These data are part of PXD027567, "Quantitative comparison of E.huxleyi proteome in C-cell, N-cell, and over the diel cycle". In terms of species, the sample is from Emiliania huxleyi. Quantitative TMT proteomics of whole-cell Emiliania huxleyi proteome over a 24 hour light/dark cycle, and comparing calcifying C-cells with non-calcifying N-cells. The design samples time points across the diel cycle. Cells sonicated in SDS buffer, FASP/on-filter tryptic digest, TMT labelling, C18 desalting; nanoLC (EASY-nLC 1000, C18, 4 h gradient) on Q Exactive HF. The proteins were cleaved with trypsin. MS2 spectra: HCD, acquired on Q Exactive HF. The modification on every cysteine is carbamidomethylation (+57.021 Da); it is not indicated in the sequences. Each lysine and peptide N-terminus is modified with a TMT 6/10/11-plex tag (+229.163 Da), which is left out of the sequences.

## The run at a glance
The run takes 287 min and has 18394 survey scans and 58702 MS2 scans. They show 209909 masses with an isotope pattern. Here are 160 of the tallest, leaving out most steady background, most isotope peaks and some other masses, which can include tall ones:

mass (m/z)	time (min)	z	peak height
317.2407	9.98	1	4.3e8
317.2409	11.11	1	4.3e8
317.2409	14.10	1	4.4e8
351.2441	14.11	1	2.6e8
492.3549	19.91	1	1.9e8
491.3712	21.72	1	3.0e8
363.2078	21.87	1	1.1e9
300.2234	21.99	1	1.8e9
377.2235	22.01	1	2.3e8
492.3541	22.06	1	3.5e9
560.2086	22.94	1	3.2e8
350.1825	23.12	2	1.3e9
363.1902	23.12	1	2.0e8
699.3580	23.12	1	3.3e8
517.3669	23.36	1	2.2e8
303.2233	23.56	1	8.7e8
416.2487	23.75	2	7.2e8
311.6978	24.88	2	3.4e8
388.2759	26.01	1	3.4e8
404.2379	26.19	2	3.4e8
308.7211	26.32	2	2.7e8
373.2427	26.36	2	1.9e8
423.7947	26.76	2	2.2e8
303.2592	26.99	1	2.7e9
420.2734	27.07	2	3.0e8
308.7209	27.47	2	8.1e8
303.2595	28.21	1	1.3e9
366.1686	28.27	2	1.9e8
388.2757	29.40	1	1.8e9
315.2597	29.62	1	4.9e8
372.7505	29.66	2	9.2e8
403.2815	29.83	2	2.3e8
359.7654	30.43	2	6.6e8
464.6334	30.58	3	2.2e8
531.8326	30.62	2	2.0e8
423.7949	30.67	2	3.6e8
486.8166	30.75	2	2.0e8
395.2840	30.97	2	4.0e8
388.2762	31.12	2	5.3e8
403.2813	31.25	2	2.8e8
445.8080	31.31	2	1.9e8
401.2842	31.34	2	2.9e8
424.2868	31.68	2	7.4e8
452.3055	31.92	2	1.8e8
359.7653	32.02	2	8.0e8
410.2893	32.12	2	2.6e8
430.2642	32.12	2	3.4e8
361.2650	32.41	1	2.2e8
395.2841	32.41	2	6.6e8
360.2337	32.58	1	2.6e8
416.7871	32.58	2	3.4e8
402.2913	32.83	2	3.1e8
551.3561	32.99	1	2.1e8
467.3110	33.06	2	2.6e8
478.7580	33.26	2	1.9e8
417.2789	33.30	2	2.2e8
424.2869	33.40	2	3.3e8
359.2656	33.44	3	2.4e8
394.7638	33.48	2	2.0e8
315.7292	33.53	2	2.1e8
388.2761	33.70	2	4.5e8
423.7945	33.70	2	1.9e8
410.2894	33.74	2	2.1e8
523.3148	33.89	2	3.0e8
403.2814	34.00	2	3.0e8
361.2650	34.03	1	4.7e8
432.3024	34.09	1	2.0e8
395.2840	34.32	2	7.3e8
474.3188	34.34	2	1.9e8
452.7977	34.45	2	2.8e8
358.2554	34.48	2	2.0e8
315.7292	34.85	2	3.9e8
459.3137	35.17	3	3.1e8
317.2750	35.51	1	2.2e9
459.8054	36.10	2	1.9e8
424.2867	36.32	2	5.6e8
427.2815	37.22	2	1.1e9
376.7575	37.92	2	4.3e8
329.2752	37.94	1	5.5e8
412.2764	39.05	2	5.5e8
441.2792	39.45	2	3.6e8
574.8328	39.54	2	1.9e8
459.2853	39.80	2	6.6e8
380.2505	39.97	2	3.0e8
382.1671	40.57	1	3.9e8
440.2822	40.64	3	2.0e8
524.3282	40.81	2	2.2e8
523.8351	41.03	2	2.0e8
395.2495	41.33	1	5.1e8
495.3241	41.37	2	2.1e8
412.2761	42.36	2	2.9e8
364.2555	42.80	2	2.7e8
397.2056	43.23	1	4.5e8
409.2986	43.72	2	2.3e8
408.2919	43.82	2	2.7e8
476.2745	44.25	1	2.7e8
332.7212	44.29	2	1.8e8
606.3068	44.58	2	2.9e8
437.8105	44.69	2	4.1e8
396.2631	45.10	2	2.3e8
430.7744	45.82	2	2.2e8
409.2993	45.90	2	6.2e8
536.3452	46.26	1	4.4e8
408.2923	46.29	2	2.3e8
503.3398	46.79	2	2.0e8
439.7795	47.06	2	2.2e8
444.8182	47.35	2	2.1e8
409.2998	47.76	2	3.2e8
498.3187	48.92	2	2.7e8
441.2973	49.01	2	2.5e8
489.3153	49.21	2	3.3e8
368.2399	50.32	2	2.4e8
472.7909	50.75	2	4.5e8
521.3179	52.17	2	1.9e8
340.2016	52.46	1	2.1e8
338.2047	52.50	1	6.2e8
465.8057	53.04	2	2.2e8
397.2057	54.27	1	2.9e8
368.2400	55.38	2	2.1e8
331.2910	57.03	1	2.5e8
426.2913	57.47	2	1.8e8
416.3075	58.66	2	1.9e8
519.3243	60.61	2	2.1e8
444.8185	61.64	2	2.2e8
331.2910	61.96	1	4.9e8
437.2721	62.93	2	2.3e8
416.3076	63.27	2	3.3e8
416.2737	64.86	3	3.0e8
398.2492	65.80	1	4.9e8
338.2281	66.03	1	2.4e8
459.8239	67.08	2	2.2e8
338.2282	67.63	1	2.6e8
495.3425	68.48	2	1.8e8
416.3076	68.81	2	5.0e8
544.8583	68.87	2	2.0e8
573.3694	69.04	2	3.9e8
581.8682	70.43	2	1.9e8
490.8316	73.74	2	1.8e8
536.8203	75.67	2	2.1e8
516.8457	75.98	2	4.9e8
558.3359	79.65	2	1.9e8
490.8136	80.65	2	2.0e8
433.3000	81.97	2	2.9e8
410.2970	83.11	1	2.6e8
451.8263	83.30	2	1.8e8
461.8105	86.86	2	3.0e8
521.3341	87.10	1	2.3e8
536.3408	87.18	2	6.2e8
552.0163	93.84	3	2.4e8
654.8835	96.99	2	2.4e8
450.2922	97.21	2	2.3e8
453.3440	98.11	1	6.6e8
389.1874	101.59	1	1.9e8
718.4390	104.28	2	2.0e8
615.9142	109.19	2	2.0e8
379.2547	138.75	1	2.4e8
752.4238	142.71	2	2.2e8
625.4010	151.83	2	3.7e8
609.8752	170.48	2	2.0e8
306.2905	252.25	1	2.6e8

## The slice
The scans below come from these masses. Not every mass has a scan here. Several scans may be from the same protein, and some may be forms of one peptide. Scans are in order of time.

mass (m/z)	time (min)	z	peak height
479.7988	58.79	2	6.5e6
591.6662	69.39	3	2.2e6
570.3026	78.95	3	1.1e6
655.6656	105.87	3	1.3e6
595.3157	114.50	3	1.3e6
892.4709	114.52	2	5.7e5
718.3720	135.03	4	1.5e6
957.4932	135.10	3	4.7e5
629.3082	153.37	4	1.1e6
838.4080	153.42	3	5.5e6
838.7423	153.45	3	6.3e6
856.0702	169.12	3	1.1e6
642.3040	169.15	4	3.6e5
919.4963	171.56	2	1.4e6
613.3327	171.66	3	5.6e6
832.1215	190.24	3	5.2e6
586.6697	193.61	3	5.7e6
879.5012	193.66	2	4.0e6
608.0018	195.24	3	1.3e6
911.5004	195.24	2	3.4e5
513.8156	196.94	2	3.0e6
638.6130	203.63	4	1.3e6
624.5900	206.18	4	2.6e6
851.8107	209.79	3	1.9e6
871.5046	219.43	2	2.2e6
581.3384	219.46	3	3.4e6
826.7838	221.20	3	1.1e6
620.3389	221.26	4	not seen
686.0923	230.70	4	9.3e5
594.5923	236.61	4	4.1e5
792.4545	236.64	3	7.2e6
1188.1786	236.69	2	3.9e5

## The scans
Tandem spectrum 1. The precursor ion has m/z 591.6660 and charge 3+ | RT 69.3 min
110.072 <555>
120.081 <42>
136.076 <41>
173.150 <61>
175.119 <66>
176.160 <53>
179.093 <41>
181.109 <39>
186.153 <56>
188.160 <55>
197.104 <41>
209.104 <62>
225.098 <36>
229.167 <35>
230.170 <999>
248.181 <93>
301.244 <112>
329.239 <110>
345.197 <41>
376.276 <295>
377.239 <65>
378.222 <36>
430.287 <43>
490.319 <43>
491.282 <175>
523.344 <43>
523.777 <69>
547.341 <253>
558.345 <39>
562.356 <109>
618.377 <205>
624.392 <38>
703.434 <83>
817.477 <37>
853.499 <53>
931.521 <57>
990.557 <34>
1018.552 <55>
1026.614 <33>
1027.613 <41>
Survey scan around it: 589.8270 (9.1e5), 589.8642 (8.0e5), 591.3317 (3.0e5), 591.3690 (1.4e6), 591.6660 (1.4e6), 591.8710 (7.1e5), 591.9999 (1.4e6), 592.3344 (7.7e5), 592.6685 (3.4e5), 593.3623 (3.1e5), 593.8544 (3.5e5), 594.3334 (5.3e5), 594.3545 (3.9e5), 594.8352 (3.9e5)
Candidate: FNVINGGSHAGNK (0.99)
Ions assigned:
mz,ion
376.276,y1
490.319,y2
547.341,y3
618.377,y4
378.222,y5++
377.239,b1
491.282,b2
703.434,b4
817.477,b5
931.521,b7
1018.552,b8
562.356,a3
990.557,a8
181.109,int(HA-CO)
197.104,int(SH-CO)
209.104,int(HA)
225.098,int(SH)
110.072,immonium H
120.081,immonium F
230.170,intact tag

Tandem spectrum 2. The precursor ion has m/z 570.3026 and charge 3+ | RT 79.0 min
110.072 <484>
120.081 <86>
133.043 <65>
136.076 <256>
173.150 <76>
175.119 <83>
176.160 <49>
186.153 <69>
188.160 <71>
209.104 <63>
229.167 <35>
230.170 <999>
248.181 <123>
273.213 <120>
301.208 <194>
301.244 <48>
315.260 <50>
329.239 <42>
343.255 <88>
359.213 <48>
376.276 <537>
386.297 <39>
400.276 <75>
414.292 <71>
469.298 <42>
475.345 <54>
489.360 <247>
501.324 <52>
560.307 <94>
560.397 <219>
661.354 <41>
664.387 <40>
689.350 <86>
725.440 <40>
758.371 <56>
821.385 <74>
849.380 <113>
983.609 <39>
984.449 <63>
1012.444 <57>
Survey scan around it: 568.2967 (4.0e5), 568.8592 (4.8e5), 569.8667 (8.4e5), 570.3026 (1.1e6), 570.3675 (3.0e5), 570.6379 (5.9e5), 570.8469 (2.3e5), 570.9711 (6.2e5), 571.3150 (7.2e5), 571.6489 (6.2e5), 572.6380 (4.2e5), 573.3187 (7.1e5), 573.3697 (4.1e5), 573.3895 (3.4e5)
Candidate: IGCECYHALK (0.99)
Ions assigned:
mz,ion
376.276,y1
489.360,y2
560.397,y3
343.255,b1
400.276,b2
560.307,b3
689.350,b4
849.380,b5
1012.444,b6
315.260,a1
661.354,a4
821.385,a5
984.449,a6
209.104,int(HA)
110.072,immonium H
133.043,immonium C(cam)
136.076,immonium Y
230.170,intact tag

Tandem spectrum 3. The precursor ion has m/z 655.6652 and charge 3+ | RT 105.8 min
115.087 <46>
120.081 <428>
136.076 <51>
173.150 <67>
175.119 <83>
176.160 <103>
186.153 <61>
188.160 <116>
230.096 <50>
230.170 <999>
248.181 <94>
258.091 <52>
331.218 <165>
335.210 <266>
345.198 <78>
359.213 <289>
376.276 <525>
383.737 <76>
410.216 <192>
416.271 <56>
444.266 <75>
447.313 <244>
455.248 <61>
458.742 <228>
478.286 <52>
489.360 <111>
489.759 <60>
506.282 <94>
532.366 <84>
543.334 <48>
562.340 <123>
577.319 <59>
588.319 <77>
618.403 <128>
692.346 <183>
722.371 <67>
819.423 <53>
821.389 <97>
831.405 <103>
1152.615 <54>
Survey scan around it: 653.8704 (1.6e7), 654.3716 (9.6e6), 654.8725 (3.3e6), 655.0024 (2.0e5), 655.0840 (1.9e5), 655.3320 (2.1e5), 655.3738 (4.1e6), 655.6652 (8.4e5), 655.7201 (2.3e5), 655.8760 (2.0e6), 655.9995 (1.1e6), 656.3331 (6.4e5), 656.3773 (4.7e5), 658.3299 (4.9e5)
Candidate: SVGDEGGFAPPCDAK (0.99)
Ions assigned:
mz,ion
376.276,y1
447.313,y2
562.340,y3
722.371,y4
819.423,y5
410.216,y5++
458.742,y6++
416.271,b2
588.319,b4
831.405,b7
120.081,immonium F
230.170,intact tag

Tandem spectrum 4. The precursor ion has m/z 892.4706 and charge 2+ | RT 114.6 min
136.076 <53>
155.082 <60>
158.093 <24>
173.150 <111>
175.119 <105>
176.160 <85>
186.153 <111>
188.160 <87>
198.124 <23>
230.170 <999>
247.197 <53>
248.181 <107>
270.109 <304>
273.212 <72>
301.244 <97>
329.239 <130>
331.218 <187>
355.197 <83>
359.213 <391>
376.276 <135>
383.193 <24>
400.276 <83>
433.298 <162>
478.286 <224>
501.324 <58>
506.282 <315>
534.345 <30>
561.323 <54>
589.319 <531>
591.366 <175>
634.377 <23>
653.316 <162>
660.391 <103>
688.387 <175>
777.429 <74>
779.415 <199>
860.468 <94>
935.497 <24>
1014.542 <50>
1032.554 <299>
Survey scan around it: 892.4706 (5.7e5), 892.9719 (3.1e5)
Candidate: EFM[Oxidation]VPGTGEGTGK (0.99)
Ions assigned:
mz,ion
376.276,y1
433.298,y2
534.345,y3
591.366,y4
777.429,y6
935.497,y8
1032.554,y9
359.213,b1
506.282,b2
653.316,b3
860.468,y7-H2O
1014.542,y9-H2O
589.319,b3-CH4SO
688.387,b4-CH4SO
331.218,a1
478.286,a2
355.197,int(VPGT)
230.170,intact tag

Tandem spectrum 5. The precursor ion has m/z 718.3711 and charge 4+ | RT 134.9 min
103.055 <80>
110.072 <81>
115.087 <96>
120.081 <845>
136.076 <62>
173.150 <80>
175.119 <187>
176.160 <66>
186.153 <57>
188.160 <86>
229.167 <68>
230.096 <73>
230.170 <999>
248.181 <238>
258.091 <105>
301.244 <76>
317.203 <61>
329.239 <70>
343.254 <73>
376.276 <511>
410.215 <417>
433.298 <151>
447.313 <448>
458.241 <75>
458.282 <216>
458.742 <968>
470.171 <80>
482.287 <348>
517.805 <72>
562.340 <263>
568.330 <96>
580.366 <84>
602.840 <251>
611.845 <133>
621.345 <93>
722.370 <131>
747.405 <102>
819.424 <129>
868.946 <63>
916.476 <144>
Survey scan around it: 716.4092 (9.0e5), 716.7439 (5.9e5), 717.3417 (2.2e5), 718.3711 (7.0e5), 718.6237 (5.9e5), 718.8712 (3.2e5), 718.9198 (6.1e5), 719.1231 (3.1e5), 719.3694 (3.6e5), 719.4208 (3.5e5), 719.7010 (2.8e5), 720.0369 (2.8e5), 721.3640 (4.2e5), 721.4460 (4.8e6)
Relative to scan 3, the neutral mass is about 905.48 Da heavier. Recurring here: scan 3's y1, y2, y3, y4, y5, y5++ and y6++.
Candidate: KFGGDATSVGDEGGFAPPCDAK (0.99)
Ions assigned:
mz,ion
376.276,y1
447.313,y2
562.340,y3
722.370,y4
819.424,y5
410.215,y5++
916.476,y6
458.742,y6++
482.287,b5++
517.805,b6++
568.330,b7++
611.845,b8++
747.405,b11++
868.946,b14++
602.840,b8-H2O++
230.096,int(PC-CO)
258.091,int(PC)
470.171,int(PPCD)
120.081,immonium F
230.170,intact tag

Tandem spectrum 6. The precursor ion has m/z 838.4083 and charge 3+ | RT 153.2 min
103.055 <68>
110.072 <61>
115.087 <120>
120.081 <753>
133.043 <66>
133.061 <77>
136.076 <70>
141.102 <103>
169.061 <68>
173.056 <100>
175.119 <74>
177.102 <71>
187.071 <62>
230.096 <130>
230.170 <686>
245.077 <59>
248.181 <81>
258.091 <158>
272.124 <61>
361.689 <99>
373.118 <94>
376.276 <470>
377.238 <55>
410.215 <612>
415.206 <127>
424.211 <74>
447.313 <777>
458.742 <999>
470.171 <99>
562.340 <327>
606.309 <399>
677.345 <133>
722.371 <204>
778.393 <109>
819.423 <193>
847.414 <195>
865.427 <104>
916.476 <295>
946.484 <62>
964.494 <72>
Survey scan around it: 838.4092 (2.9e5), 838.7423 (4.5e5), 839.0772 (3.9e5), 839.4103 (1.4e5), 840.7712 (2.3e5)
Against scan 5, the neutral mass is about 357.25 Da lighter. Recurring here: that scan's y1, y2, y3, y4, y5, y5++, y6 and y6++.
Candidate: FGGDATSVGDEGGFAPPCDAK (0.99)
Ions assigned:
mz,ion
376.276,y1
447.313,y2
562.340,y3
722.371,y4
361.689,y4++
819.423,y5
410.215,y5++
916.476,y6
458.742,y6++
377.238,b1
606.309,b4
677.345,b5
778.393,b6
865.427,b7
964.494,b8
847.414,b7-H2O
946.484,b8-H2O
173.056,int(GD)
187.071,int(DA)
230.096,int(PC-CO)
245.077,int(DE)
258.091,int(PC)
272.124,int(VGD)
373.118,int(PCD)
470.171,int(PPCD)
120.081,immonium F
133.043,immonium C(cam)
230.170,intact tag

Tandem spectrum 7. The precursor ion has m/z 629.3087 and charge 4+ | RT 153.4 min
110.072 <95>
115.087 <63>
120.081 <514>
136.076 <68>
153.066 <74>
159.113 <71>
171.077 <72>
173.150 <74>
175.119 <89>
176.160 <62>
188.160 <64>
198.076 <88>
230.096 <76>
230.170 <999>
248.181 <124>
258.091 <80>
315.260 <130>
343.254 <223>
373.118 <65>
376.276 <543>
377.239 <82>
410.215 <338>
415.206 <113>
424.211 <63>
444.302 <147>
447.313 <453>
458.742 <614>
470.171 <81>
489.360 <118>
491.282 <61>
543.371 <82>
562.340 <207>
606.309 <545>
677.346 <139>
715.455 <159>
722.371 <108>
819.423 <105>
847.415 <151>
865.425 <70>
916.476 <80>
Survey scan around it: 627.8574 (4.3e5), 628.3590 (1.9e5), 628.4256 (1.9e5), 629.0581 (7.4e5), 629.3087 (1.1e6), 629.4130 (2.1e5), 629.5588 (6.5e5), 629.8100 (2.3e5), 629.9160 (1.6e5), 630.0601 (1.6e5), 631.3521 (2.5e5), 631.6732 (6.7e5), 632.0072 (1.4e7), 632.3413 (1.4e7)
Candidate: FGGDATSVGDEGGFAPPCDAK selected as M+1 (0.99)
Ions assigned:
mz,ion
376.276,y1
447.313,y2
562.340,y3
722.371,y4
819.423,y5
410.215,y5++
916.476,y6
458.742,y6++
377.239,b1
491.282,b3
606.309,b4
677.346,b5
865.425,b7
847.415,b7-H2O
230.096,int(PC-CO)
258.091,int(PC)
373.118,int(PCD)
470.171,int(PPCD)
120.081,immonium F
230.170,intact tag

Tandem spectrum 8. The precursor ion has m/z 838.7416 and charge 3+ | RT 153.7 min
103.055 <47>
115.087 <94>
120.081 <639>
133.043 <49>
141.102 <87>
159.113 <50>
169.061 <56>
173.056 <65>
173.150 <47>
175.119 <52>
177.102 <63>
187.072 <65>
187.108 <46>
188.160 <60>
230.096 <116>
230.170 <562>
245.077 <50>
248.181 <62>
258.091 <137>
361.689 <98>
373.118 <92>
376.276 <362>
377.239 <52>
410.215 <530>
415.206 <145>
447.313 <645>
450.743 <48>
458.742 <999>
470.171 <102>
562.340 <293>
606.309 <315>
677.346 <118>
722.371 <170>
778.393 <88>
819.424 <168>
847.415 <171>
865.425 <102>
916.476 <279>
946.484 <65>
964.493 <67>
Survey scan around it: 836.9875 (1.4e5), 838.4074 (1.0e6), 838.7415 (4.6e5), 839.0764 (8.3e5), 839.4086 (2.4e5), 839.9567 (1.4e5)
Candidate: FGGDATSVGDEGGFAPPCDAK selected as M+1 (0.99)
Ions assigned:
mz,ion
376.276,y1
447.313,y2
562.340,y3
722.371,y4
361.689,y4++
819.424,y5
410.215,y5++
916.476,y6
458.742,y6++
377.239,b1
606.309,b4
677.346,b5
778.393,b6
865.425,b7
964.493,b8
847.415,b7-H2O
946.484,b8-H2O
159.113,int(SV-CO)
173.056,int(GD)
187.072,int(DA)
187.108,int(SV)
230.096,int(PC-CO)
245.077,int(DE)
258.091,int(PC)
373.118,int(PCD)
470.171,int(PPCD)
120.081,immonium F
133.043,immonium C(cam)
230.170,intact tag

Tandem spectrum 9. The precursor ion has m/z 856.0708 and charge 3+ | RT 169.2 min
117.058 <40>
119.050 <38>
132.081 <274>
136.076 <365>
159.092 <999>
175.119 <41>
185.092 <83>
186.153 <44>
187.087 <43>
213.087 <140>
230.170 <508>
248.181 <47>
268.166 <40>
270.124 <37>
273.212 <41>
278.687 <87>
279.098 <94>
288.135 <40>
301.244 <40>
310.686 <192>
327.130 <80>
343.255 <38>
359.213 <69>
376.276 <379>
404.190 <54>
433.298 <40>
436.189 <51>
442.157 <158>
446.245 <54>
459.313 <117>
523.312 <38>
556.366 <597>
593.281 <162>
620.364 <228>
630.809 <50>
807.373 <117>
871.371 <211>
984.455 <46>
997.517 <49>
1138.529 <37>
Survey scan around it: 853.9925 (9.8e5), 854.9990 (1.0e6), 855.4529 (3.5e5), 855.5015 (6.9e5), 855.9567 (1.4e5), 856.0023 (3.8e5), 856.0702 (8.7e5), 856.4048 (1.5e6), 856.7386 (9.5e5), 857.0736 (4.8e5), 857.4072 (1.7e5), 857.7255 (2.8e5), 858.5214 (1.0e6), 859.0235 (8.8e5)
Candidate: ESM[Oxidation]YDLATWYPDNDPM[Oxidation]K (0.99)
Ions assigned:
mz,ion
376.276,y1
523.312,y2
620.364,y3
310.686,y3++
359.213,b1
446.245,b2
593.281,b3
871.371,b5
984.455,b6
459.313,y2-CH4SO
556.366,y3-CH4SO
278.687,y3-CH4SO++
997.517,y7-CH4SO
807.373,b5-CH4SO
1138.529,b8-H2O
185.092,int(PD-CO)
213.087,int(PD)
270.124,int(TW-H2O)
279.098,int(YD)
288.135,int(TW)
327.130,int(PDN)
442.157,int(PDND)
136.076,immonium Y
159.092,immonium W
230.170,intact tag

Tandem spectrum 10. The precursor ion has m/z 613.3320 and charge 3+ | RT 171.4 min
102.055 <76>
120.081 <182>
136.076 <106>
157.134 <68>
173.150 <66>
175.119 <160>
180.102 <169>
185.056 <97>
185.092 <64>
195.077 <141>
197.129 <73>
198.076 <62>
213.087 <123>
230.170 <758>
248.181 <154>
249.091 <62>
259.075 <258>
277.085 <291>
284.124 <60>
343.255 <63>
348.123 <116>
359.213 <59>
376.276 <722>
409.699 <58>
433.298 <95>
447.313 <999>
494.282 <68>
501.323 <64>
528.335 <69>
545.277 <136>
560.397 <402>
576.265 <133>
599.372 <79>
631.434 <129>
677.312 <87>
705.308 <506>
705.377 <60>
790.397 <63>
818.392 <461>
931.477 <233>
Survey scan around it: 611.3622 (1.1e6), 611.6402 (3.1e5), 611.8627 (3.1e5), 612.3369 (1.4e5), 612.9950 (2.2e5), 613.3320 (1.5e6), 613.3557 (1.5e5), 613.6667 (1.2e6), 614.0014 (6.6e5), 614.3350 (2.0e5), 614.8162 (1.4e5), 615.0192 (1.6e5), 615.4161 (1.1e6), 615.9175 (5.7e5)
Candidate: EGCELIM[Oxidation]EAIAK (0.99)
Ions assigned:
mz,ion
376.276,y1
447.313,y2
560.397,y3
631.434,y4
359.213,b1
576.265,b3
705.308,b4
818.392,b5
931.477,b6
677.312,a4
790.397,a5
249.091,int(M[Oxidation]E-CO)
259.075,int(M[Oxidation]E-H2O)
277.085,int(M[Oxidation]E)
348.123,int(M[Oxidation]EA)
102.055,immonium E
230.170,intact tag

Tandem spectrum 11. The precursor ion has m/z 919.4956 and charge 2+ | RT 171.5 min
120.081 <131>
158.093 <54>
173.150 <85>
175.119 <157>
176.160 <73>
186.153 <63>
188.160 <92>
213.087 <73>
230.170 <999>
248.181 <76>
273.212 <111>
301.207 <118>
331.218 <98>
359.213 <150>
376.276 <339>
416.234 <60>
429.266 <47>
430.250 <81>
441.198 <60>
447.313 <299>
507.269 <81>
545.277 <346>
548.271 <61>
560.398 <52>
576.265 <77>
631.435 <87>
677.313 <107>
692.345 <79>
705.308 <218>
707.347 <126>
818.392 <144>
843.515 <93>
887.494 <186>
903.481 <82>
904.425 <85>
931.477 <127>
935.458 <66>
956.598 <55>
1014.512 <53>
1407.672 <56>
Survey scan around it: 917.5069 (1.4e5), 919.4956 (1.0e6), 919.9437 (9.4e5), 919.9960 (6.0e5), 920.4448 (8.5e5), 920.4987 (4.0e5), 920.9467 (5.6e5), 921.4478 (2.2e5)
The same neutral mass as scan 10, in a different charge state and at about the same time. Recurring here: that scan's b3, b4, b5, b6, y1, y2, y3 and y4.
Candidate: EGCELIM[Oxidation]EAIAK (0.99)
Ions assigned:
mz,ion
376.276,y1
447.313,y2
560.398,y3
631.435,y4
359.213,b1
416.234,b2
576.265,b3
705.308,b4
818.392,b5
931.477,b6
843.515,y6-CH4SO
956.598,y7-CH4SO
1014.512,b7-CH4SO
331.218,a1
548.271,a3
677.313,a4
903.481,a6
887.494,precursor-CH4SO++
230.170,intact tag

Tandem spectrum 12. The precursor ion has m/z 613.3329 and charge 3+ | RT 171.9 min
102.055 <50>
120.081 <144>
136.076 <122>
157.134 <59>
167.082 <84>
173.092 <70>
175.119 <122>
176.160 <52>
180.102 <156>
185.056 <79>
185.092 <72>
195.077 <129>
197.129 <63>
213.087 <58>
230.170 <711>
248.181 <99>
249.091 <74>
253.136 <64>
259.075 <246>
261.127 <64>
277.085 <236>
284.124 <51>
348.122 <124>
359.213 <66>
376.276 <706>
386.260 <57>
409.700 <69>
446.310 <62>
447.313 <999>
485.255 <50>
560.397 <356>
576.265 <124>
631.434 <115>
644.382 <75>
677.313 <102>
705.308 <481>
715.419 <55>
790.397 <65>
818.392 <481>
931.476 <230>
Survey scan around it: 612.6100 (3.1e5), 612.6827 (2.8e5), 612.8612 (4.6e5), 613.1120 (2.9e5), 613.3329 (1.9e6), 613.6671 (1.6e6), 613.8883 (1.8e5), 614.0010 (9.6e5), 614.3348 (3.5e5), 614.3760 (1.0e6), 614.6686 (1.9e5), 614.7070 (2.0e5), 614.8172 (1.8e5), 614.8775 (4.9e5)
The same neutral mass as scan 11, in a different charge state and at about the same time. Shared peaks include scan 11's b3, b4, b5, b6, y1, y2, y3 and y4.
Candidate: EGCELIM[Oxidation]EAIAK (0.99)
Ions assigned:
mz,ion
376.276,y1
447.313,y2
560.397,y3
631.434,y4
359.213,b1
576.265,b3
705.308,b4
818.392,b5
931.476,b6
677.313,a4
790.397,a5
249.091,int(M[Oxidation]E-CO)
259.075,int(M[Oxidation]E-H2O)
261.127,int(IM[Oxidation])
277.085,int(M[Oxidation]E)
348.122,int(M[Oxidation]EA)
102.055,immonium E
230.170,intact tag

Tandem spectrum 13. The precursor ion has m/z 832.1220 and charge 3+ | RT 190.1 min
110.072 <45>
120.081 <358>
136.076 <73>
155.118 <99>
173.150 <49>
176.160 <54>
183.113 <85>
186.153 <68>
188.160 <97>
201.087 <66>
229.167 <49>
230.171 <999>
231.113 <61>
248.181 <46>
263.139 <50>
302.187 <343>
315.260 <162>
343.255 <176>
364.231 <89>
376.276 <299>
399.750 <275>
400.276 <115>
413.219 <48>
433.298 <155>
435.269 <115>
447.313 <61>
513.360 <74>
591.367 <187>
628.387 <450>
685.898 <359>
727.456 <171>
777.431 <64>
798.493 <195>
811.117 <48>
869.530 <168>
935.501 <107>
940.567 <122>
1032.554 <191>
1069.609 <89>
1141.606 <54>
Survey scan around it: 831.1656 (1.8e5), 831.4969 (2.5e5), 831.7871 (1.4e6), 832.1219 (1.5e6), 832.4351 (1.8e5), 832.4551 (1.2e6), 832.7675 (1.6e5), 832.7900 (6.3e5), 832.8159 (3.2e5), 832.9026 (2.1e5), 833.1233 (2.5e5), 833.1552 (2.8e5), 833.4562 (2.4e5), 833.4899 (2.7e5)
Against scan 4, this peptide measures about 710.42 Da heavier. The peaks in common include scan 4's y1, y2, y4, y6, y8 and y9. Shifted by that mass: that scan's b1 to 1069.609 (b9 here).
Candidate: IGLDVAAAEFM[Oxidation]VPGTGEGTGK (0.90)
Ions assigned:
mz,ion
376.276,y1
433.298,y2
591.367,y4
777.431,y6
935.501,y8
1032.554,y9
343.255,b1
400.276,b2
513.360,b3
628.387,b4
727.456,b5
798.493,b6
869.530,b7
940.567,b8
1069.609,b9
315.260,a1
201.087,int(AE)
120.081,immonium F
230.171,intact tag

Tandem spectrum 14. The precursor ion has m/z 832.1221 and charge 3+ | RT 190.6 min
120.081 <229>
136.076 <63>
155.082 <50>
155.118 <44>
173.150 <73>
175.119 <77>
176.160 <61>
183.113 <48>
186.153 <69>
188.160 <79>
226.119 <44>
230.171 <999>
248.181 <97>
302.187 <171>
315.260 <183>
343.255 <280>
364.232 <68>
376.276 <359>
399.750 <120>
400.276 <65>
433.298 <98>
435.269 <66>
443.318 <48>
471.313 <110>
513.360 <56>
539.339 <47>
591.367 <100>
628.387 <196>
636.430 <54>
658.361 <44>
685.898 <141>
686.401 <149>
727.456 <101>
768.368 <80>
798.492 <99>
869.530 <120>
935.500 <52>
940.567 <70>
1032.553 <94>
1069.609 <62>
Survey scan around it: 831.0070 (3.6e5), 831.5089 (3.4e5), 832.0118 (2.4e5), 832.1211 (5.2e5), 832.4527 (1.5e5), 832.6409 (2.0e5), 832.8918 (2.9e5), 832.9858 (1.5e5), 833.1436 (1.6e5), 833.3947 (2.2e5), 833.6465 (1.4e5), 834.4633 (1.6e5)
The same precursor as scan 13. Shared peaks include that scan's b7, b8, b9, y1, y2, y4, y8 and y9.
Candidate: IGLDVAAAEFM[Oxidation]VPGTGEGTGK (0.90)
Ions assigned:
mz,ion
376.276,y1
433.298,y2
591.367,y4
935.500,y8
1032.553,y9
343.255,b1
400.276,b2
513.360,b3
628.387,b4
727.456,b5
798.492,b6
869.530,b7
940.567,b8
1069.609,b9
315.260,a1
155.082,int(PG)
120.081,immonium F
230.171,intact tag

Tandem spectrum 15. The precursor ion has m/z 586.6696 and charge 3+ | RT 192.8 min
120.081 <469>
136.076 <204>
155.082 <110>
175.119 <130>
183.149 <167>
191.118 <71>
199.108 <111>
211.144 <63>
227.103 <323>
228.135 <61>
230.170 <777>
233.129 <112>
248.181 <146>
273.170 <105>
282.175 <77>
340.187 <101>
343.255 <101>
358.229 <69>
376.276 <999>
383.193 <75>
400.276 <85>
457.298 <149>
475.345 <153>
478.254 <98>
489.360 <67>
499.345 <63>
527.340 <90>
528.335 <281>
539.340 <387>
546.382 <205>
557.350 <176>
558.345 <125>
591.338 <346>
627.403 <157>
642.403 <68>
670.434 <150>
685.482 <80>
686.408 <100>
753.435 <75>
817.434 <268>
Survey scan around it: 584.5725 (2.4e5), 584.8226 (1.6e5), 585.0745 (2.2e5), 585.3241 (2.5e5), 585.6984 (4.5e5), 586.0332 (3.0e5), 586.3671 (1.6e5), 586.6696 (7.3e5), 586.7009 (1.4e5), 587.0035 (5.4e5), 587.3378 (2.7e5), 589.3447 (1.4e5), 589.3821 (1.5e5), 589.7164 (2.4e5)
Candidate: M[Oxidation]TIPELAAFYK (0.99)
Ions assigned:
mz,ion
376.276,y1
539.340,y2
686.408,y3
478.254,b2
591.338,b3
817.434,b5
527.340,b3-CH4SO
753.435,b5-CH4SO
340.187,int(IPE)
120.081,immonium F
136.076,immonium Y
230.170,intact tag

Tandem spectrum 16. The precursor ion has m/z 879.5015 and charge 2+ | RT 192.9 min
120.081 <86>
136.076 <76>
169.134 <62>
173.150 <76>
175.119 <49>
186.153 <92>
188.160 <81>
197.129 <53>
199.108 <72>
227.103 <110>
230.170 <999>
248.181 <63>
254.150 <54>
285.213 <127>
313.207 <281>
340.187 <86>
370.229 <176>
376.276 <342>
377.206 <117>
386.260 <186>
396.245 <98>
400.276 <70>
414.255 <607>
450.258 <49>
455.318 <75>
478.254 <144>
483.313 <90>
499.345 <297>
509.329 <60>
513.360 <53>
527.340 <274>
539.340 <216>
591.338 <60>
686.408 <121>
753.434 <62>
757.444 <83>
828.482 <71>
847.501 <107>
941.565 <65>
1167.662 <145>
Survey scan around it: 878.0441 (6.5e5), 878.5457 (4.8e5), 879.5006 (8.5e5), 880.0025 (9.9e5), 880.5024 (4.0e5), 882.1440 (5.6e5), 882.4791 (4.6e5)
The same neutral mass as scan 15, at another charge and at about the same time. Shared peaks include scan 15's b2, b3, y1, y2 and y3.
Candidate: M[Oxidation]TIPELAAFYK (0.99)
Ions assigned:
mz,ion
376.276,y1
539.340,y2
686.408,y3
757.444,y4
828.482,y5
941.565,y6
1167.662,y8
377.206,b1
478.254,b2
591.338,b3
414.255,b2-CH4SO
527.340,b3-CH4SO
753.434,b5-CH4SO
450.258,a2
847.501,precursor-CH4SO++
340.187,int(IPE)
120.081,immonium F
136.076,immonium Y
230.170,intact tag

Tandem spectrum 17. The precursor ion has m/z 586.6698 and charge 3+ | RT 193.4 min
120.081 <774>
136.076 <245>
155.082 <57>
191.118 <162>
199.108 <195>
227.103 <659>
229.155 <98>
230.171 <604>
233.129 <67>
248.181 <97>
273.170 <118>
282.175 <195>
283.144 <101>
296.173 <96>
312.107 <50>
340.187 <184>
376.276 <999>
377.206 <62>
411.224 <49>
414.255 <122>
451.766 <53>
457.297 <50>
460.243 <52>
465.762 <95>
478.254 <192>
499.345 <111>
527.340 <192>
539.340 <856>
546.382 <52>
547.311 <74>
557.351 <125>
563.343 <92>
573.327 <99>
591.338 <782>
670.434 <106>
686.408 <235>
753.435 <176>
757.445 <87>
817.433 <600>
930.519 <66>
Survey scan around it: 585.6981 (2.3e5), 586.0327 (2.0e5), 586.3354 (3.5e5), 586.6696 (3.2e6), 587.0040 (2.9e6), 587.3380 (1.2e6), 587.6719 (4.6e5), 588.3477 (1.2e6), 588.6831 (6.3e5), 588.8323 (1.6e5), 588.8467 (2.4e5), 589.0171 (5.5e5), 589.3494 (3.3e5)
Same precursor as scan 15. Recurring here: scan 15's b2, b3, b5, y1, y2 and y3.
Candidate: M[Oxidation]TIPELAAFYK (0.99)
Ions assigned:
mz,ion
376.276,y1
539.340,y2
686.408,y3
757.445,y4
377.206,b1
478.254,b2
591.338,b3
817.433,b5
930.519,b6
414.255,b2-CH4SO
460.243,b2-H2O
527.340,b3-CH4SO
573.327,b3-H2O
753.435,b5-CH4SO
563.343,a3
199.108,int(PE-CO)
227.103,int(PE)
340.187,int(IPE)
411.224,int(PELA)
120.081,immonium F
136.076,immonium Y
230.171,intact tag

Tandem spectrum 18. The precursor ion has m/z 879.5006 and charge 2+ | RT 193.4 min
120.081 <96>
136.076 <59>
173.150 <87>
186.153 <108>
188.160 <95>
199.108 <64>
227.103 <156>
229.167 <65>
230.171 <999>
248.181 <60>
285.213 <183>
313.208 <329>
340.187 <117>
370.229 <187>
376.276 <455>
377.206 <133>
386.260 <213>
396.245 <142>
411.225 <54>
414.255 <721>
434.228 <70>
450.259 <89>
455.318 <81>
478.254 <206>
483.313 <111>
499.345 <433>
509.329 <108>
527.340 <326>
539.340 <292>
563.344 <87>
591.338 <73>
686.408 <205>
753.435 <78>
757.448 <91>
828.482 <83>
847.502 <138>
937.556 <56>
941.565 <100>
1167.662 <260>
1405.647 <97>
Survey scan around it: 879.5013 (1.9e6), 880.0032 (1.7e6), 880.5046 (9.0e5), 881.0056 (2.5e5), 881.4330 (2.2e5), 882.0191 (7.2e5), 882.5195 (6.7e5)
Same neutral mass as scan 15, in a different charge state. The peaks in common include that scan's b2, b3, y1, y2 and y3.
Candidate: M[Oxidation]TIPELAAFYK (0.99)
Ions assigned:
mz,ion
376.276,y1
539.340,y2
686.408,y3
757.448,y4
828.482,y5
941.565,y6
1167.662,y8
377.206,b1
478.254,b2
591.338,b3
414.255,b2-CH4SO
527.340,b3-CH4SO
753.435,b5-CH4SO
937.556,b7-CH4SO
450.259,a2
563.344,a3
847.502,precursor-CH4SO++
340.187,int(IPE)
411.225,int(PELA)
120.081,immonium F
136.076,immonium Y
230.171,intact tag

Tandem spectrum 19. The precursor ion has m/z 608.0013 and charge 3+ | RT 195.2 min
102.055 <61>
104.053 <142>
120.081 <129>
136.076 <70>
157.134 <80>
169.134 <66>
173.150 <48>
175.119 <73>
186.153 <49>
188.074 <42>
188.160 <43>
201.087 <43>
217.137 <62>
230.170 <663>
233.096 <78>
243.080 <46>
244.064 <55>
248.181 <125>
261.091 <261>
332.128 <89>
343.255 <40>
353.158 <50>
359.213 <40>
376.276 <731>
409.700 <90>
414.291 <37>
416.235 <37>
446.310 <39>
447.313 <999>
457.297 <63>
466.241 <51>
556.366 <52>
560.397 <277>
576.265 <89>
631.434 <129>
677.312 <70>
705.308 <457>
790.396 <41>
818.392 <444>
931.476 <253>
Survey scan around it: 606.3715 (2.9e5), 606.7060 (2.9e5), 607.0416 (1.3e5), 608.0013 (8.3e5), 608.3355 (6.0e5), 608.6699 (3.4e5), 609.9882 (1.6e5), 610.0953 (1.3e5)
Relative to scan 10, the neutral mass is about 15.99 Da lighter. The peaks in common include that scan's b3, b4, b5, b6, y1, y2, y3 and y4.
Candidate: EGCELIMEAIAK (0.99)
Ions assigned:
mz,ion
376.276,y1
447.313,y2
560.397,y3
631.434,y4
359.213,b1
416.235,b2
576.265,b3
705.308,b4
818.392,b5
931.476,b6
677.312,a4
790.396,a5
201.087,int(EA)
233.096,int(ME-CO)
243.080,int(ME-H2O)
261.091,int(ME)
332.128,int(MEA)
102.055,immonium E
104.053,immonium M
230.170,intact tag

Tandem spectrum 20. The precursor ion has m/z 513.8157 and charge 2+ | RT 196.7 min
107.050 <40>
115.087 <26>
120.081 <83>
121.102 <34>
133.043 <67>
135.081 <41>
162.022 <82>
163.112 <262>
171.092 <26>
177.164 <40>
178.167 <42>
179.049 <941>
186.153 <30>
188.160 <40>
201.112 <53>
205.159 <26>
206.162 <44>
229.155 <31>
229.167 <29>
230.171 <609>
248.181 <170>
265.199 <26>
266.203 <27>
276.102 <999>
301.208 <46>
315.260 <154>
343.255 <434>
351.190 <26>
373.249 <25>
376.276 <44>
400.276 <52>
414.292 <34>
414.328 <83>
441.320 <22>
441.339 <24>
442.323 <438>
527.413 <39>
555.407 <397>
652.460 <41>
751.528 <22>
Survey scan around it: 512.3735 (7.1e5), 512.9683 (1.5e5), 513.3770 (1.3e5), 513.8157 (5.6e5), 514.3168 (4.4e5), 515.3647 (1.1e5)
Candidate: LVLPVPC (0.98)
Ions assigned:
mz,ion
179.049,y1
276.102,y2
343.255,b1
442.323,b2
555.407,b3
652.460,b4
751.528,b5
315.260,a1
414.328,a2
527.413,a3
133.043,immonium C(cam)
230.171,intact tag

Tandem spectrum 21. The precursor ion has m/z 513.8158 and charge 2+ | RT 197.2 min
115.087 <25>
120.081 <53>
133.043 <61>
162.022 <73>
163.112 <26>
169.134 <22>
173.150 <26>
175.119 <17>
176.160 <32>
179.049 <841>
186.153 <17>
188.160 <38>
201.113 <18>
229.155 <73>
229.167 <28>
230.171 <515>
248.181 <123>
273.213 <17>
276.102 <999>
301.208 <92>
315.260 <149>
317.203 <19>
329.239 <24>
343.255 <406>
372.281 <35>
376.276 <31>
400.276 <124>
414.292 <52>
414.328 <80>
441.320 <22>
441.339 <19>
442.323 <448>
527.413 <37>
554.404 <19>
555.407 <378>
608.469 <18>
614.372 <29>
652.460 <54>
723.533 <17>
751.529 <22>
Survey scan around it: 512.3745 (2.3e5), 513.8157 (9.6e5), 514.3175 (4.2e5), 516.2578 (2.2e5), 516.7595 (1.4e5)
The same precursor as scan 20. Recurring here: scan 20's b1, b2, b3, b4, b5, y1 and y2.
Candidate: LVLPVPC (0.98)
Ions assigned:
mz,ion
179.049,y1
276.102,y2
343.255,b1
442.323,b2
555.407,b3
652.460,b4
751.529,b5
315.260,a1
414.328,a2
527.413,a3
723.533,a5
133.043,immonium C(cam)
230.171,intact tag

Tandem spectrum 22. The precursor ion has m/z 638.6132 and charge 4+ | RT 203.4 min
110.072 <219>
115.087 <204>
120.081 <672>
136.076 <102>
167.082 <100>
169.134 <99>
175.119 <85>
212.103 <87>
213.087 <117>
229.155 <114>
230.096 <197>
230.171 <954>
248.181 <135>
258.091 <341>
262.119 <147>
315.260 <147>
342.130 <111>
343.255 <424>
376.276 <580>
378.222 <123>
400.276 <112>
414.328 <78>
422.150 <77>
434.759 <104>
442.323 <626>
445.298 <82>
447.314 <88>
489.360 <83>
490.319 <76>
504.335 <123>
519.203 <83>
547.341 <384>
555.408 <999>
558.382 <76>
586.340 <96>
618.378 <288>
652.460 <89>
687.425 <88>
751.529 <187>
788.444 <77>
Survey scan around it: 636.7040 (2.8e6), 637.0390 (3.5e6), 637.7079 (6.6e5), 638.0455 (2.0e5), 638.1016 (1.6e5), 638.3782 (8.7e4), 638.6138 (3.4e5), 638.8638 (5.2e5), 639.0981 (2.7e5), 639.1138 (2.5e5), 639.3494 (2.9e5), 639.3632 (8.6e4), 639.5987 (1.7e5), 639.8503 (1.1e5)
Relative to scan 1, the neutral mass is about 778.45 Da heavier. Recurring here: that scan's y1, y2, y3, y4 and y5++.
Candidate: LVLPVPCFNVINGGSHAGNK (0.99)
Ions assigned:
mz,ion
376.276,y1
490.319,y2
547.341,y3
618.378,y4
378.222,y5++
343.255,b1
442.323,b2
555.408,b3
652.460,b4
751.529,b5
315.260,a1
414.328,a2
230.096,int(PC-CO)
258.091,int(PC)
262.119,int(FN)
422.150,int(CFN)
519.203,int(PCFN)
110.072,immonium H
120.081,immonium F
230.171,intact tag

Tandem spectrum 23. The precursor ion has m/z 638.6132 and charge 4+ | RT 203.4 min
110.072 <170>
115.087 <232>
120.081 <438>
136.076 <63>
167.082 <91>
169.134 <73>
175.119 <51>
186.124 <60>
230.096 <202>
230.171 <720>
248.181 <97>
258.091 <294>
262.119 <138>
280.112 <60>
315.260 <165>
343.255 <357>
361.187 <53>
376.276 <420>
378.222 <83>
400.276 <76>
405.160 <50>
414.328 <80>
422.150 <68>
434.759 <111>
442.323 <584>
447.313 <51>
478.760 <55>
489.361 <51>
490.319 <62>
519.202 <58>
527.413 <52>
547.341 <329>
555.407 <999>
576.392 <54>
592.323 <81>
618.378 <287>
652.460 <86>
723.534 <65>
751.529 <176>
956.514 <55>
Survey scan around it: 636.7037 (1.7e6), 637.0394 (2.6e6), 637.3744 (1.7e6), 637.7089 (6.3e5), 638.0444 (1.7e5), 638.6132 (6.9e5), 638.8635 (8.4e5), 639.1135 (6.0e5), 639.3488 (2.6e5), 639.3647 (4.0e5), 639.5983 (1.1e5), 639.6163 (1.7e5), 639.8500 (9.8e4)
The same precursor as scan 22 and at about the same time. Recurring here: scan 22's b3, b4, b5, y1, y2, y3, y4 and y5++.
Candidate: LVLPVPCFNVINGGSHAGNK (0.99)
Ions assigned:
mz,ion
376.276,y1
490.319,y2
547.341,y3
618.378,y4
378.222,y5++
956.514,y8
478.760,y8++
592.323,y10++
343.255,b1
442.323,b2
555.407,b3
652.460,b4
751.529,b5
315.260,a1
414.328,a2
527.413,a3
723.534,a5
230.096,int(PC-CO)
258.091,int(PC)
262.119,int(FN)
361.187,int(FNV)
405.160,int(PCF)
422.150,int(CFN)
519.202,int(PCFN)
110.072,immonium H
120.081,immonium F
230.171,intact tag

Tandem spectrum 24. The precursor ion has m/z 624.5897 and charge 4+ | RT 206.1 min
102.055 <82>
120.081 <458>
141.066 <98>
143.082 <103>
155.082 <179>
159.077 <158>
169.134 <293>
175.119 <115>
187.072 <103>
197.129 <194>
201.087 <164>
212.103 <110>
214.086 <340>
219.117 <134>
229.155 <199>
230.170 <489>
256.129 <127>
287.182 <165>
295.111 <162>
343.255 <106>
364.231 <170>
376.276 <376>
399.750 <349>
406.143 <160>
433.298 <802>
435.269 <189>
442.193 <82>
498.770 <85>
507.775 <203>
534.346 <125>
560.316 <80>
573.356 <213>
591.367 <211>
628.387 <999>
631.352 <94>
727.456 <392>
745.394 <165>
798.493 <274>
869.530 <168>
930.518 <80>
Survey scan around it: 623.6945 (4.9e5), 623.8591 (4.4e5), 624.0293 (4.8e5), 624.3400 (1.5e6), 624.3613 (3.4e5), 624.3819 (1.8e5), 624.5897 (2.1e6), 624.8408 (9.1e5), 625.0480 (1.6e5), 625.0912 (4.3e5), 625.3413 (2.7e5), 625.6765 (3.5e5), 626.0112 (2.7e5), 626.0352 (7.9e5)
Candidate: IGLDVAAAEFM[Oxidation]VPGTGEGTGK selected as M+1 (0.65); else IGLDVAAAEFMVP[Oxidation]GTGEGTGK selected as M+1 (0.20)
Ions assigned for the first candidate:
mz,ion
376.276,y1
433.298,y2
534.346,y3
591.367,y4
343.255,b1
628.387,b4
727.456,b5
798.493,b6
869.530,b7
573.356,y4-H2O
287.182,y4-H2O++
507.775,y9-H2O++
141.066,int(GT-H2O)
143.082,int(AA)
155.082,int(PG)
159.077,int(GT)
169.134,int(VP-CO)
187.072,int(GE)
197.129,int(VP)
201.087,int(AE)
256.129,int(PGT)
295.111,int(FM[Oxidation])
442.193,int(PGTGE)
102.055,immonium E
120.081,immonium F
230.170,intact tag

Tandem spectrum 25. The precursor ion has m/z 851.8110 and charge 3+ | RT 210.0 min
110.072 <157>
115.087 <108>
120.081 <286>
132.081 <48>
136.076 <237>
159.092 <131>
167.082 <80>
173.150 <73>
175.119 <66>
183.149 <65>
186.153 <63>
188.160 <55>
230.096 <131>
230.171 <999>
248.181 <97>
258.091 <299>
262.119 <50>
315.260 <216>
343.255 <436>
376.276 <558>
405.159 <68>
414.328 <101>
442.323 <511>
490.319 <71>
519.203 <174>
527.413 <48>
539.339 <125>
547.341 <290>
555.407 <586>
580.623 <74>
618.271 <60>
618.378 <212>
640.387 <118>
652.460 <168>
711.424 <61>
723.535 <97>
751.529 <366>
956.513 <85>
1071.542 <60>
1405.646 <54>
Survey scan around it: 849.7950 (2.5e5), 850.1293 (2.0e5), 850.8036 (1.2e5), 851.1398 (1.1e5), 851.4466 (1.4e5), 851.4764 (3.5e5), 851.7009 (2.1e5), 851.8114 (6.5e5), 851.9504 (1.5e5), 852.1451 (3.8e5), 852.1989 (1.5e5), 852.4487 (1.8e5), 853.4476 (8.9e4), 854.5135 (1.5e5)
Candidate: LVLPVPCFNVIN[Deamidated]GGSHAGNK selected as M+1 (0.90)
Ions assigned:
mz,ion
376.276,y1
490.319,y2
547.341,y3
618.378,y4
956.513,y8
1071.542,y9
343.255,b1
442.323,b2
555.407,b3
652.460,b4
751.529,b5
315.260,a1
414.328,a2
527.413,a3
723.535,a5
230.096,int(PC-CO)
258.091,int(PC)
262.119,int(FN)
405.159,int(PCF)
519.203,int(PCFN)
618.271,int(PCFNV)
110.072,immonium H
120.081,immonium F
230.171,intact tag

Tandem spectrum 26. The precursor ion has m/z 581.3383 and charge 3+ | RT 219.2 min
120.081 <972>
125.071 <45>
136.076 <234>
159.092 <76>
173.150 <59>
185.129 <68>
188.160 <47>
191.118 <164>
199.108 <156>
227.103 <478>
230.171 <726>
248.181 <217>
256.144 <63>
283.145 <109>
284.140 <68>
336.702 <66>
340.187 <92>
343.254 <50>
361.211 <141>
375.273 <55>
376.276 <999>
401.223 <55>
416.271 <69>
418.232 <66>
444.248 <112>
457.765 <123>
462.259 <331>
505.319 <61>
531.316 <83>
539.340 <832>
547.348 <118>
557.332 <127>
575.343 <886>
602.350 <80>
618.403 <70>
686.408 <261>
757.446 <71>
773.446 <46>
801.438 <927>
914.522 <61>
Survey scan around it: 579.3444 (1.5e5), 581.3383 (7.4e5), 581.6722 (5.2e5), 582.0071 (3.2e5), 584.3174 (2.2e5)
Against scan 18, this peptide measures about 15.99 Da lighter. Recurring here: scan 18's y1, y2, y3 and y4. Moved by the same mass: scan 18's b1 to 361.211, b2 to 462.259, b3 to 575.343.
Candidate: MTIPELAAFYK (0.99)
Ions assigned:
mz,ion
376.276,y1
539.340,y2
686.408,y3
757.446,y4
361.211,b1
462.259,b2
575.343,b3
801.438,b5
914.522,b6
444.248,b2-H2O
557.332,b3-H2O
547.348,a3
773.446,a5
185.129,int(LA)
199.108,int(PE-CO)
227.103,int(PE)
340.187,int(IPE)
120.081,immonium F
136.076,immonium Y
230.171,intact tag

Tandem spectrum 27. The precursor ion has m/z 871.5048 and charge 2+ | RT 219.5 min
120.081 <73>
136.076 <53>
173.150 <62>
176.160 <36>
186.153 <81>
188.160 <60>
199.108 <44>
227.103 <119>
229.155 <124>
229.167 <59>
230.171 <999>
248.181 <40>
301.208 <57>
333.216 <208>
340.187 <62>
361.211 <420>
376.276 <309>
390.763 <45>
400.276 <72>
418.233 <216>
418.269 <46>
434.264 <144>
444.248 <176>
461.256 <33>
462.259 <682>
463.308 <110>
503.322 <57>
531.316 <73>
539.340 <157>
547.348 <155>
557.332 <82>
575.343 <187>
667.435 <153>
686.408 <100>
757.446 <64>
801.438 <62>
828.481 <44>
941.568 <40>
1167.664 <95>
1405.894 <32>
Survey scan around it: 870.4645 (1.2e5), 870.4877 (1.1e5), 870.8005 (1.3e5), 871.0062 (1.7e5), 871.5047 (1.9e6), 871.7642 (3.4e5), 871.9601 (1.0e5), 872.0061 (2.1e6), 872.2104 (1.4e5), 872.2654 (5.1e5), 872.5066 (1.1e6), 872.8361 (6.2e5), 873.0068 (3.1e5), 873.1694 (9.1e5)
The same neutral mass as scan 26, at another charge and at about the same time. The peaks in common include scan 26's b1, b2, b3, b5, y1, y2, y3 and y4.
Candidate: MTIPELAAFYK (0.99)
Ions assigned:
mz,ion
376.276,y1
539.340,y2
686.408,y3
757.446,y4
828.481,y5
941.568,y6
1167.664,y8
361.211,b1
462.259,b2
575.343,b3
801.438,b5
444.248,b2-H2O
557.332,b3-H2O
333.216,a1
434.264,a2
547.348,a3
199.108,int(PE-CO)
227.103,int(PE)
340.187,int(IPE)
120.081,immonium F
136.076,immonium Y
230.171,intact tag

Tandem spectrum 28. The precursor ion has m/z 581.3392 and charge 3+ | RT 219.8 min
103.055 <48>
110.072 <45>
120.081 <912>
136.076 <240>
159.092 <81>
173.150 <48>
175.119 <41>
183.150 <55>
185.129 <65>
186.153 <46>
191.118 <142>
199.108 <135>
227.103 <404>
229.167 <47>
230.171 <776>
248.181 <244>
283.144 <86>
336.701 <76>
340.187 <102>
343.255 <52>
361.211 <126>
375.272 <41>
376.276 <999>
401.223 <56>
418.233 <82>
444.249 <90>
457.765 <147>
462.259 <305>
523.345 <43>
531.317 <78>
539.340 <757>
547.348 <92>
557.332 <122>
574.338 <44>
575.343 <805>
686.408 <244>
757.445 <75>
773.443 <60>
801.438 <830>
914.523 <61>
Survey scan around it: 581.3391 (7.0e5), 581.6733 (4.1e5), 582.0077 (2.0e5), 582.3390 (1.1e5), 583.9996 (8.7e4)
The same neutral mass as scan 27, in a different charge state and at about the same time. The peaks in common include scan 27's b1, b2, b3, b5, y1, y2, y3 and y4.
Candidate: MTIPELAAFYK (0.99)
Ions assigned:
mz,ion
376.276,y1
539.340,y2
686.408,y3
757.445,y4
361.211,b1
462.259,b2
575.343,b3
801.438,b5
914.523,b6
444.249,b2-H2O
557.332,b3-H2O
547.348,a3
773.443,a5
185.129,int(LA)
199.108,int(PE-CO)
227.103,int(PE)
340.187,int(IPE)
120.081,immonium F
136.076,immonium Y
230.171,intact tag

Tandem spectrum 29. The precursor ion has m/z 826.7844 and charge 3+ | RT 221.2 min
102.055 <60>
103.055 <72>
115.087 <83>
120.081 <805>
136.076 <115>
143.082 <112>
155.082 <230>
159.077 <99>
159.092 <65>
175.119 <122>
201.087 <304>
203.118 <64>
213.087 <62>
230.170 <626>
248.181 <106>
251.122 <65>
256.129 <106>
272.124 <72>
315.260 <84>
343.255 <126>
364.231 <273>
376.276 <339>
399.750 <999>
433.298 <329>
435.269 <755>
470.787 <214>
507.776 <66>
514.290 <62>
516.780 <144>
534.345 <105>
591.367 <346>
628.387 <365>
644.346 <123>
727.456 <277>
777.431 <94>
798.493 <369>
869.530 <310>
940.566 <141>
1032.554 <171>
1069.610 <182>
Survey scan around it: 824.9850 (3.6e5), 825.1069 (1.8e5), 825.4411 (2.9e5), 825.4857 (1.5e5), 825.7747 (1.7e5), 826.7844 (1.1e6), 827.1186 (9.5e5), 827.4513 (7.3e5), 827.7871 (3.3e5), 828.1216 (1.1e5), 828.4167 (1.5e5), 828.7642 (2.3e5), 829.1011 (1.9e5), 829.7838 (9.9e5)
Compared with scan 13, the neutral mass is about 16.01 Da lighter. Shared peaks include scan 13's b7, b8, b9, y1, y2, y4, y6 and y9.
Candidate: IGLDVAAAEFMVPGTGEGTGK (0.99)
Ions assigned:
mz,ion
376.276,y1
433.298,y2
534.345,y3
591.367,y4
777.431,y6
1032.554,y9
516.780,y9++
343.255,b1
628.387,b4
727.456,b5
798.493,b6
869.530,b7
940.566,b8
1069.610,b9
507.776,y9-H2O++
315.260,a1
115.087,int(AA-CO)
143.082,int(AA)
155.082,int(PG)
159.077,int(GT)
201.087,int(AE)
256.129,int(PGT)
272.124,int(AAE)
102.055,immonium E
120.081,immonium F
230.170,intact tag

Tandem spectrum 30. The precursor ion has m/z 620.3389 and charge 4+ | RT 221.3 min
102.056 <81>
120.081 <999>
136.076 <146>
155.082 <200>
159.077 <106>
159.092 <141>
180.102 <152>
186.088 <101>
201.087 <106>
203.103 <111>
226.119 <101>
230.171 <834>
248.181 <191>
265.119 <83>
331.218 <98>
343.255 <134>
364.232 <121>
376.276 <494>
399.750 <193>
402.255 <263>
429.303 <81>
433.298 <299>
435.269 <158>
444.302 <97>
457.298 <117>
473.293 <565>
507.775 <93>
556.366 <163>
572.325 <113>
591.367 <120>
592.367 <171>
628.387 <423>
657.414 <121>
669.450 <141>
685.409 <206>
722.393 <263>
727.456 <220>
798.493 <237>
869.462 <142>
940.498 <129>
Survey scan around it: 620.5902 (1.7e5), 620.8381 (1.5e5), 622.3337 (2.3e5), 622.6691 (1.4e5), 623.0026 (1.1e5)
Same neutral mass as scan 29, in a different charge state and at about the same time. Shared peaks include that scan's b1, b4, b5, b6, y1, y2 and y4.
Candidate: IGLDVAAAEFMVPGTGEGTGK (0.90)
Ions assigned:
mz,ion
376.276,y1
433.298,y2
591.367,y4
343.255,b1
628.387,b4
727.456,b5
798.493,b6
507.775,y9-H2O++
102.056,immonium E
120.081,immonium F
230.171,intact tag

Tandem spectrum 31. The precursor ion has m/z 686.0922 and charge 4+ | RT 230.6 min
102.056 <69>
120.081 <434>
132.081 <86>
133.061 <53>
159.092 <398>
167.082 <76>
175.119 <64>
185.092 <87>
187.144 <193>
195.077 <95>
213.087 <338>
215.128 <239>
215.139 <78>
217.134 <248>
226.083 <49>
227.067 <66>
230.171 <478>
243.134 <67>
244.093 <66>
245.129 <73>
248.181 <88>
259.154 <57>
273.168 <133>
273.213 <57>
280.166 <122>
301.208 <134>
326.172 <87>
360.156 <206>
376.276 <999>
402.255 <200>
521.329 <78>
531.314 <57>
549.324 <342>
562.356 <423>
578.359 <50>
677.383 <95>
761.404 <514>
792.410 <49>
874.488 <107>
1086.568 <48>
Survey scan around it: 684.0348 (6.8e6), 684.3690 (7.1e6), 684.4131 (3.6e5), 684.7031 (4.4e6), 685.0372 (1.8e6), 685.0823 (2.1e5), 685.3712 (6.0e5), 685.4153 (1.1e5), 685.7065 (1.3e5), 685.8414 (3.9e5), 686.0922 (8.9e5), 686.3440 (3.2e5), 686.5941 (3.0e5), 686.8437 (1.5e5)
Candidate: ATFPDIETIEDPFDQDDWK selected as M+1 (0.99)
Ions assigned:
mz,ion
376.276,y1
562.356,y2
677.383,y3
792.410,y4
301.208,b1
402.255,b2
549.324,b3
761.404,b5
874.488,b6
273.168,y2-NH3++
531.314,b3-H2O
1086.568,b8-H2O
273.213,a1
521.329,a3
185.092,int(PD-CO)
187.144,int(TI-CO)
213.087,int(PD)
215.139,int(TI)
217.134,int(FP-CO)
243.134,int(IE)
244.093,int(DQ)
245.129,int(FP)
326.172,int(PDI)
360.156,int(FPD)
102.056,immonium E
120.081,immonium F
159.092,immonium W
230.171,intact tag

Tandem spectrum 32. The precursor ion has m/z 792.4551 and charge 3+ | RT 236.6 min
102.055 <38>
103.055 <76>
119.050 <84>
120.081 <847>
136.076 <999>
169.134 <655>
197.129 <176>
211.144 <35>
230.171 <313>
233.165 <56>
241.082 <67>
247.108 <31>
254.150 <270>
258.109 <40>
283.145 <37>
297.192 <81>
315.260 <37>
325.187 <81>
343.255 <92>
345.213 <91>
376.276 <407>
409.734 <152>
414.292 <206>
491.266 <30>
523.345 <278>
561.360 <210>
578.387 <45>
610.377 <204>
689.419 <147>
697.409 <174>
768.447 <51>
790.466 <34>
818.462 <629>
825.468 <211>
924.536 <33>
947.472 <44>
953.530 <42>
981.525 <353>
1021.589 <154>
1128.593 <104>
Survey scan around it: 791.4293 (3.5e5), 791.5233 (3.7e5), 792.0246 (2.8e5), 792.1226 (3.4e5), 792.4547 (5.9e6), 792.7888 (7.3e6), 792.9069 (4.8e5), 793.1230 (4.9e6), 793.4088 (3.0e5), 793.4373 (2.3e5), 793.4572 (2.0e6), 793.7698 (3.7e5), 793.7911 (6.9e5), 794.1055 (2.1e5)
Candidate: LAFQEYFIIPVGASSFK (0.99)
Ions assigned:
mz,ion
376.276,y1
523.345,y2
610.377,y3
697.409,y4
768.447,y5
825.468,y6
924.536,y7
1021.589,y8
343.255,b1
414.292,b2
561.360,b3
689.419,b4
818.462,b5
981.525,b6
1128.593,b7
315.260,a1
790.466,a5
953.530,a6
169.134,int(PV-CO)
197.129,int(PV)
211.144,int(IP)
254.150,int(PVG)
258.109,int(QE)
325.187,int(PVGA)
102.055,immonium E
120.081,immonium F
136.076,immonium Y
230.171,intact tag

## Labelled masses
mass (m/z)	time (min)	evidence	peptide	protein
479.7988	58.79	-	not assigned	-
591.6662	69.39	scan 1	FNVINGGSHAGNK	ENO1
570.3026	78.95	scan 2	IGCECYHALK	ENO1
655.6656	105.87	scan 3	SVGDEGGFAPPCDAK	ENO1
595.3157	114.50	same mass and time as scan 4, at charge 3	EFM[Oxidation]VPGTGEGTGK	ENO1
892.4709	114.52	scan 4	EFM[Oxidation]VPGTGEGTGK	ENO1
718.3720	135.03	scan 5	KFGGDATSVGDEGGFAPPCDAK	ENO1
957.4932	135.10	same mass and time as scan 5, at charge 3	KFGGDATSVGDEGGFAPPCDAK	ENO1
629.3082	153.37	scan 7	FGGDATSVGDEGGFAPPCDAK selected as M+1	ENO1
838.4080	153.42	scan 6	FGGDATSVGDEGGFAPPCDAK	ENO1
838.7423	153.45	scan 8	FGGDATSVGDEGGFAPPCDAK selected as M+1	ENO1
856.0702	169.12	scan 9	ESM[Oxidation]YDLATWYPDNDPM[Oxidation]K	ENO1
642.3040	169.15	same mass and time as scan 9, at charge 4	ESM[Oxidation]YDLATWYPDNDPM[Oxidation]K	ENO1
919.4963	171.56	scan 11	EGCELIM[Oxidation]EAIAK	ENO1
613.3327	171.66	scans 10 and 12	EGCELIM[Oxidation]EAIAK	ENO1
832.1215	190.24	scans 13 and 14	IGLDVAAAEFM[Oxidation]VPGTGEGTGK	ENO1
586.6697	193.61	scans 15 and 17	M[Oxidation]TIPELAAFYK	ENO1
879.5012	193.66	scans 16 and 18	M[Oxidation]TIPELAAFYK	ENO1
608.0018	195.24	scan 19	EGCELIMEAIAK	ENO1
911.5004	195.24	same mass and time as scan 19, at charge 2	EGCELIMEAIAK	ENO1
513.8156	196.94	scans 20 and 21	LVLPVPC	ENO1
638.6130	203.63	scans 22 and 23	LVLPVPCFNVINGGSHAGNK	ENO1
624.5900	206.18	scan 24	IGLDVAAAEFM[Oxidation]VPGTGEGTGK selected as M+1 (site uncertain)	ENO1
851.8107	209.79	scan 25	LVLPVPCFNVIN[Deamidated]GGSHAGNK selected as M+1	ENO1
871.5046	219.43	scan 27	MTIPELAAFYK	ENO1
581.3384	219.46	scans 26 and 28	MTIPELAAFYK	ENO1
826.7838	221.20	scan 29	IGLDVAAAEFMVPGTGEGTGK	ENO1
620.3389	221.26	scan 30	IGLDVAAAEFMVPGTGEGTGK	ENO1
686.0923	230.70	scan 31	ATFPDIETIEDPFDQDDWK selected as M+1	ENO1
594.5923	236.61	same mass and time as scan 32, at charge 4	LAFQEYFIIPVGASSFK	ENO1
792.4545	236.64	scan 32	LAFQEYFIIPVGASSFK	ENO1
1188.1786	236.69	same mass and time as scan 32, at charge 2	LAFQEYFIIPVGASSFK	ENO1

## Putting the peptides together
- Scans 1, 2, 3, 4, 5, 6, 7, 8, 9, 10, 11, 12, 13, 14, 15, 16, 17, 18, 19, 20, 21, 22, 23, 24, 25, 26, 27, 28, 29, 30, 31 and 32: 14 peptides of phosphopyruvate hydratase (ENO1, R1ELY8). These scans cover residues 165-201, 206-215, 221-254, 263-300, 305-315 and 319-337 of its 478 residues.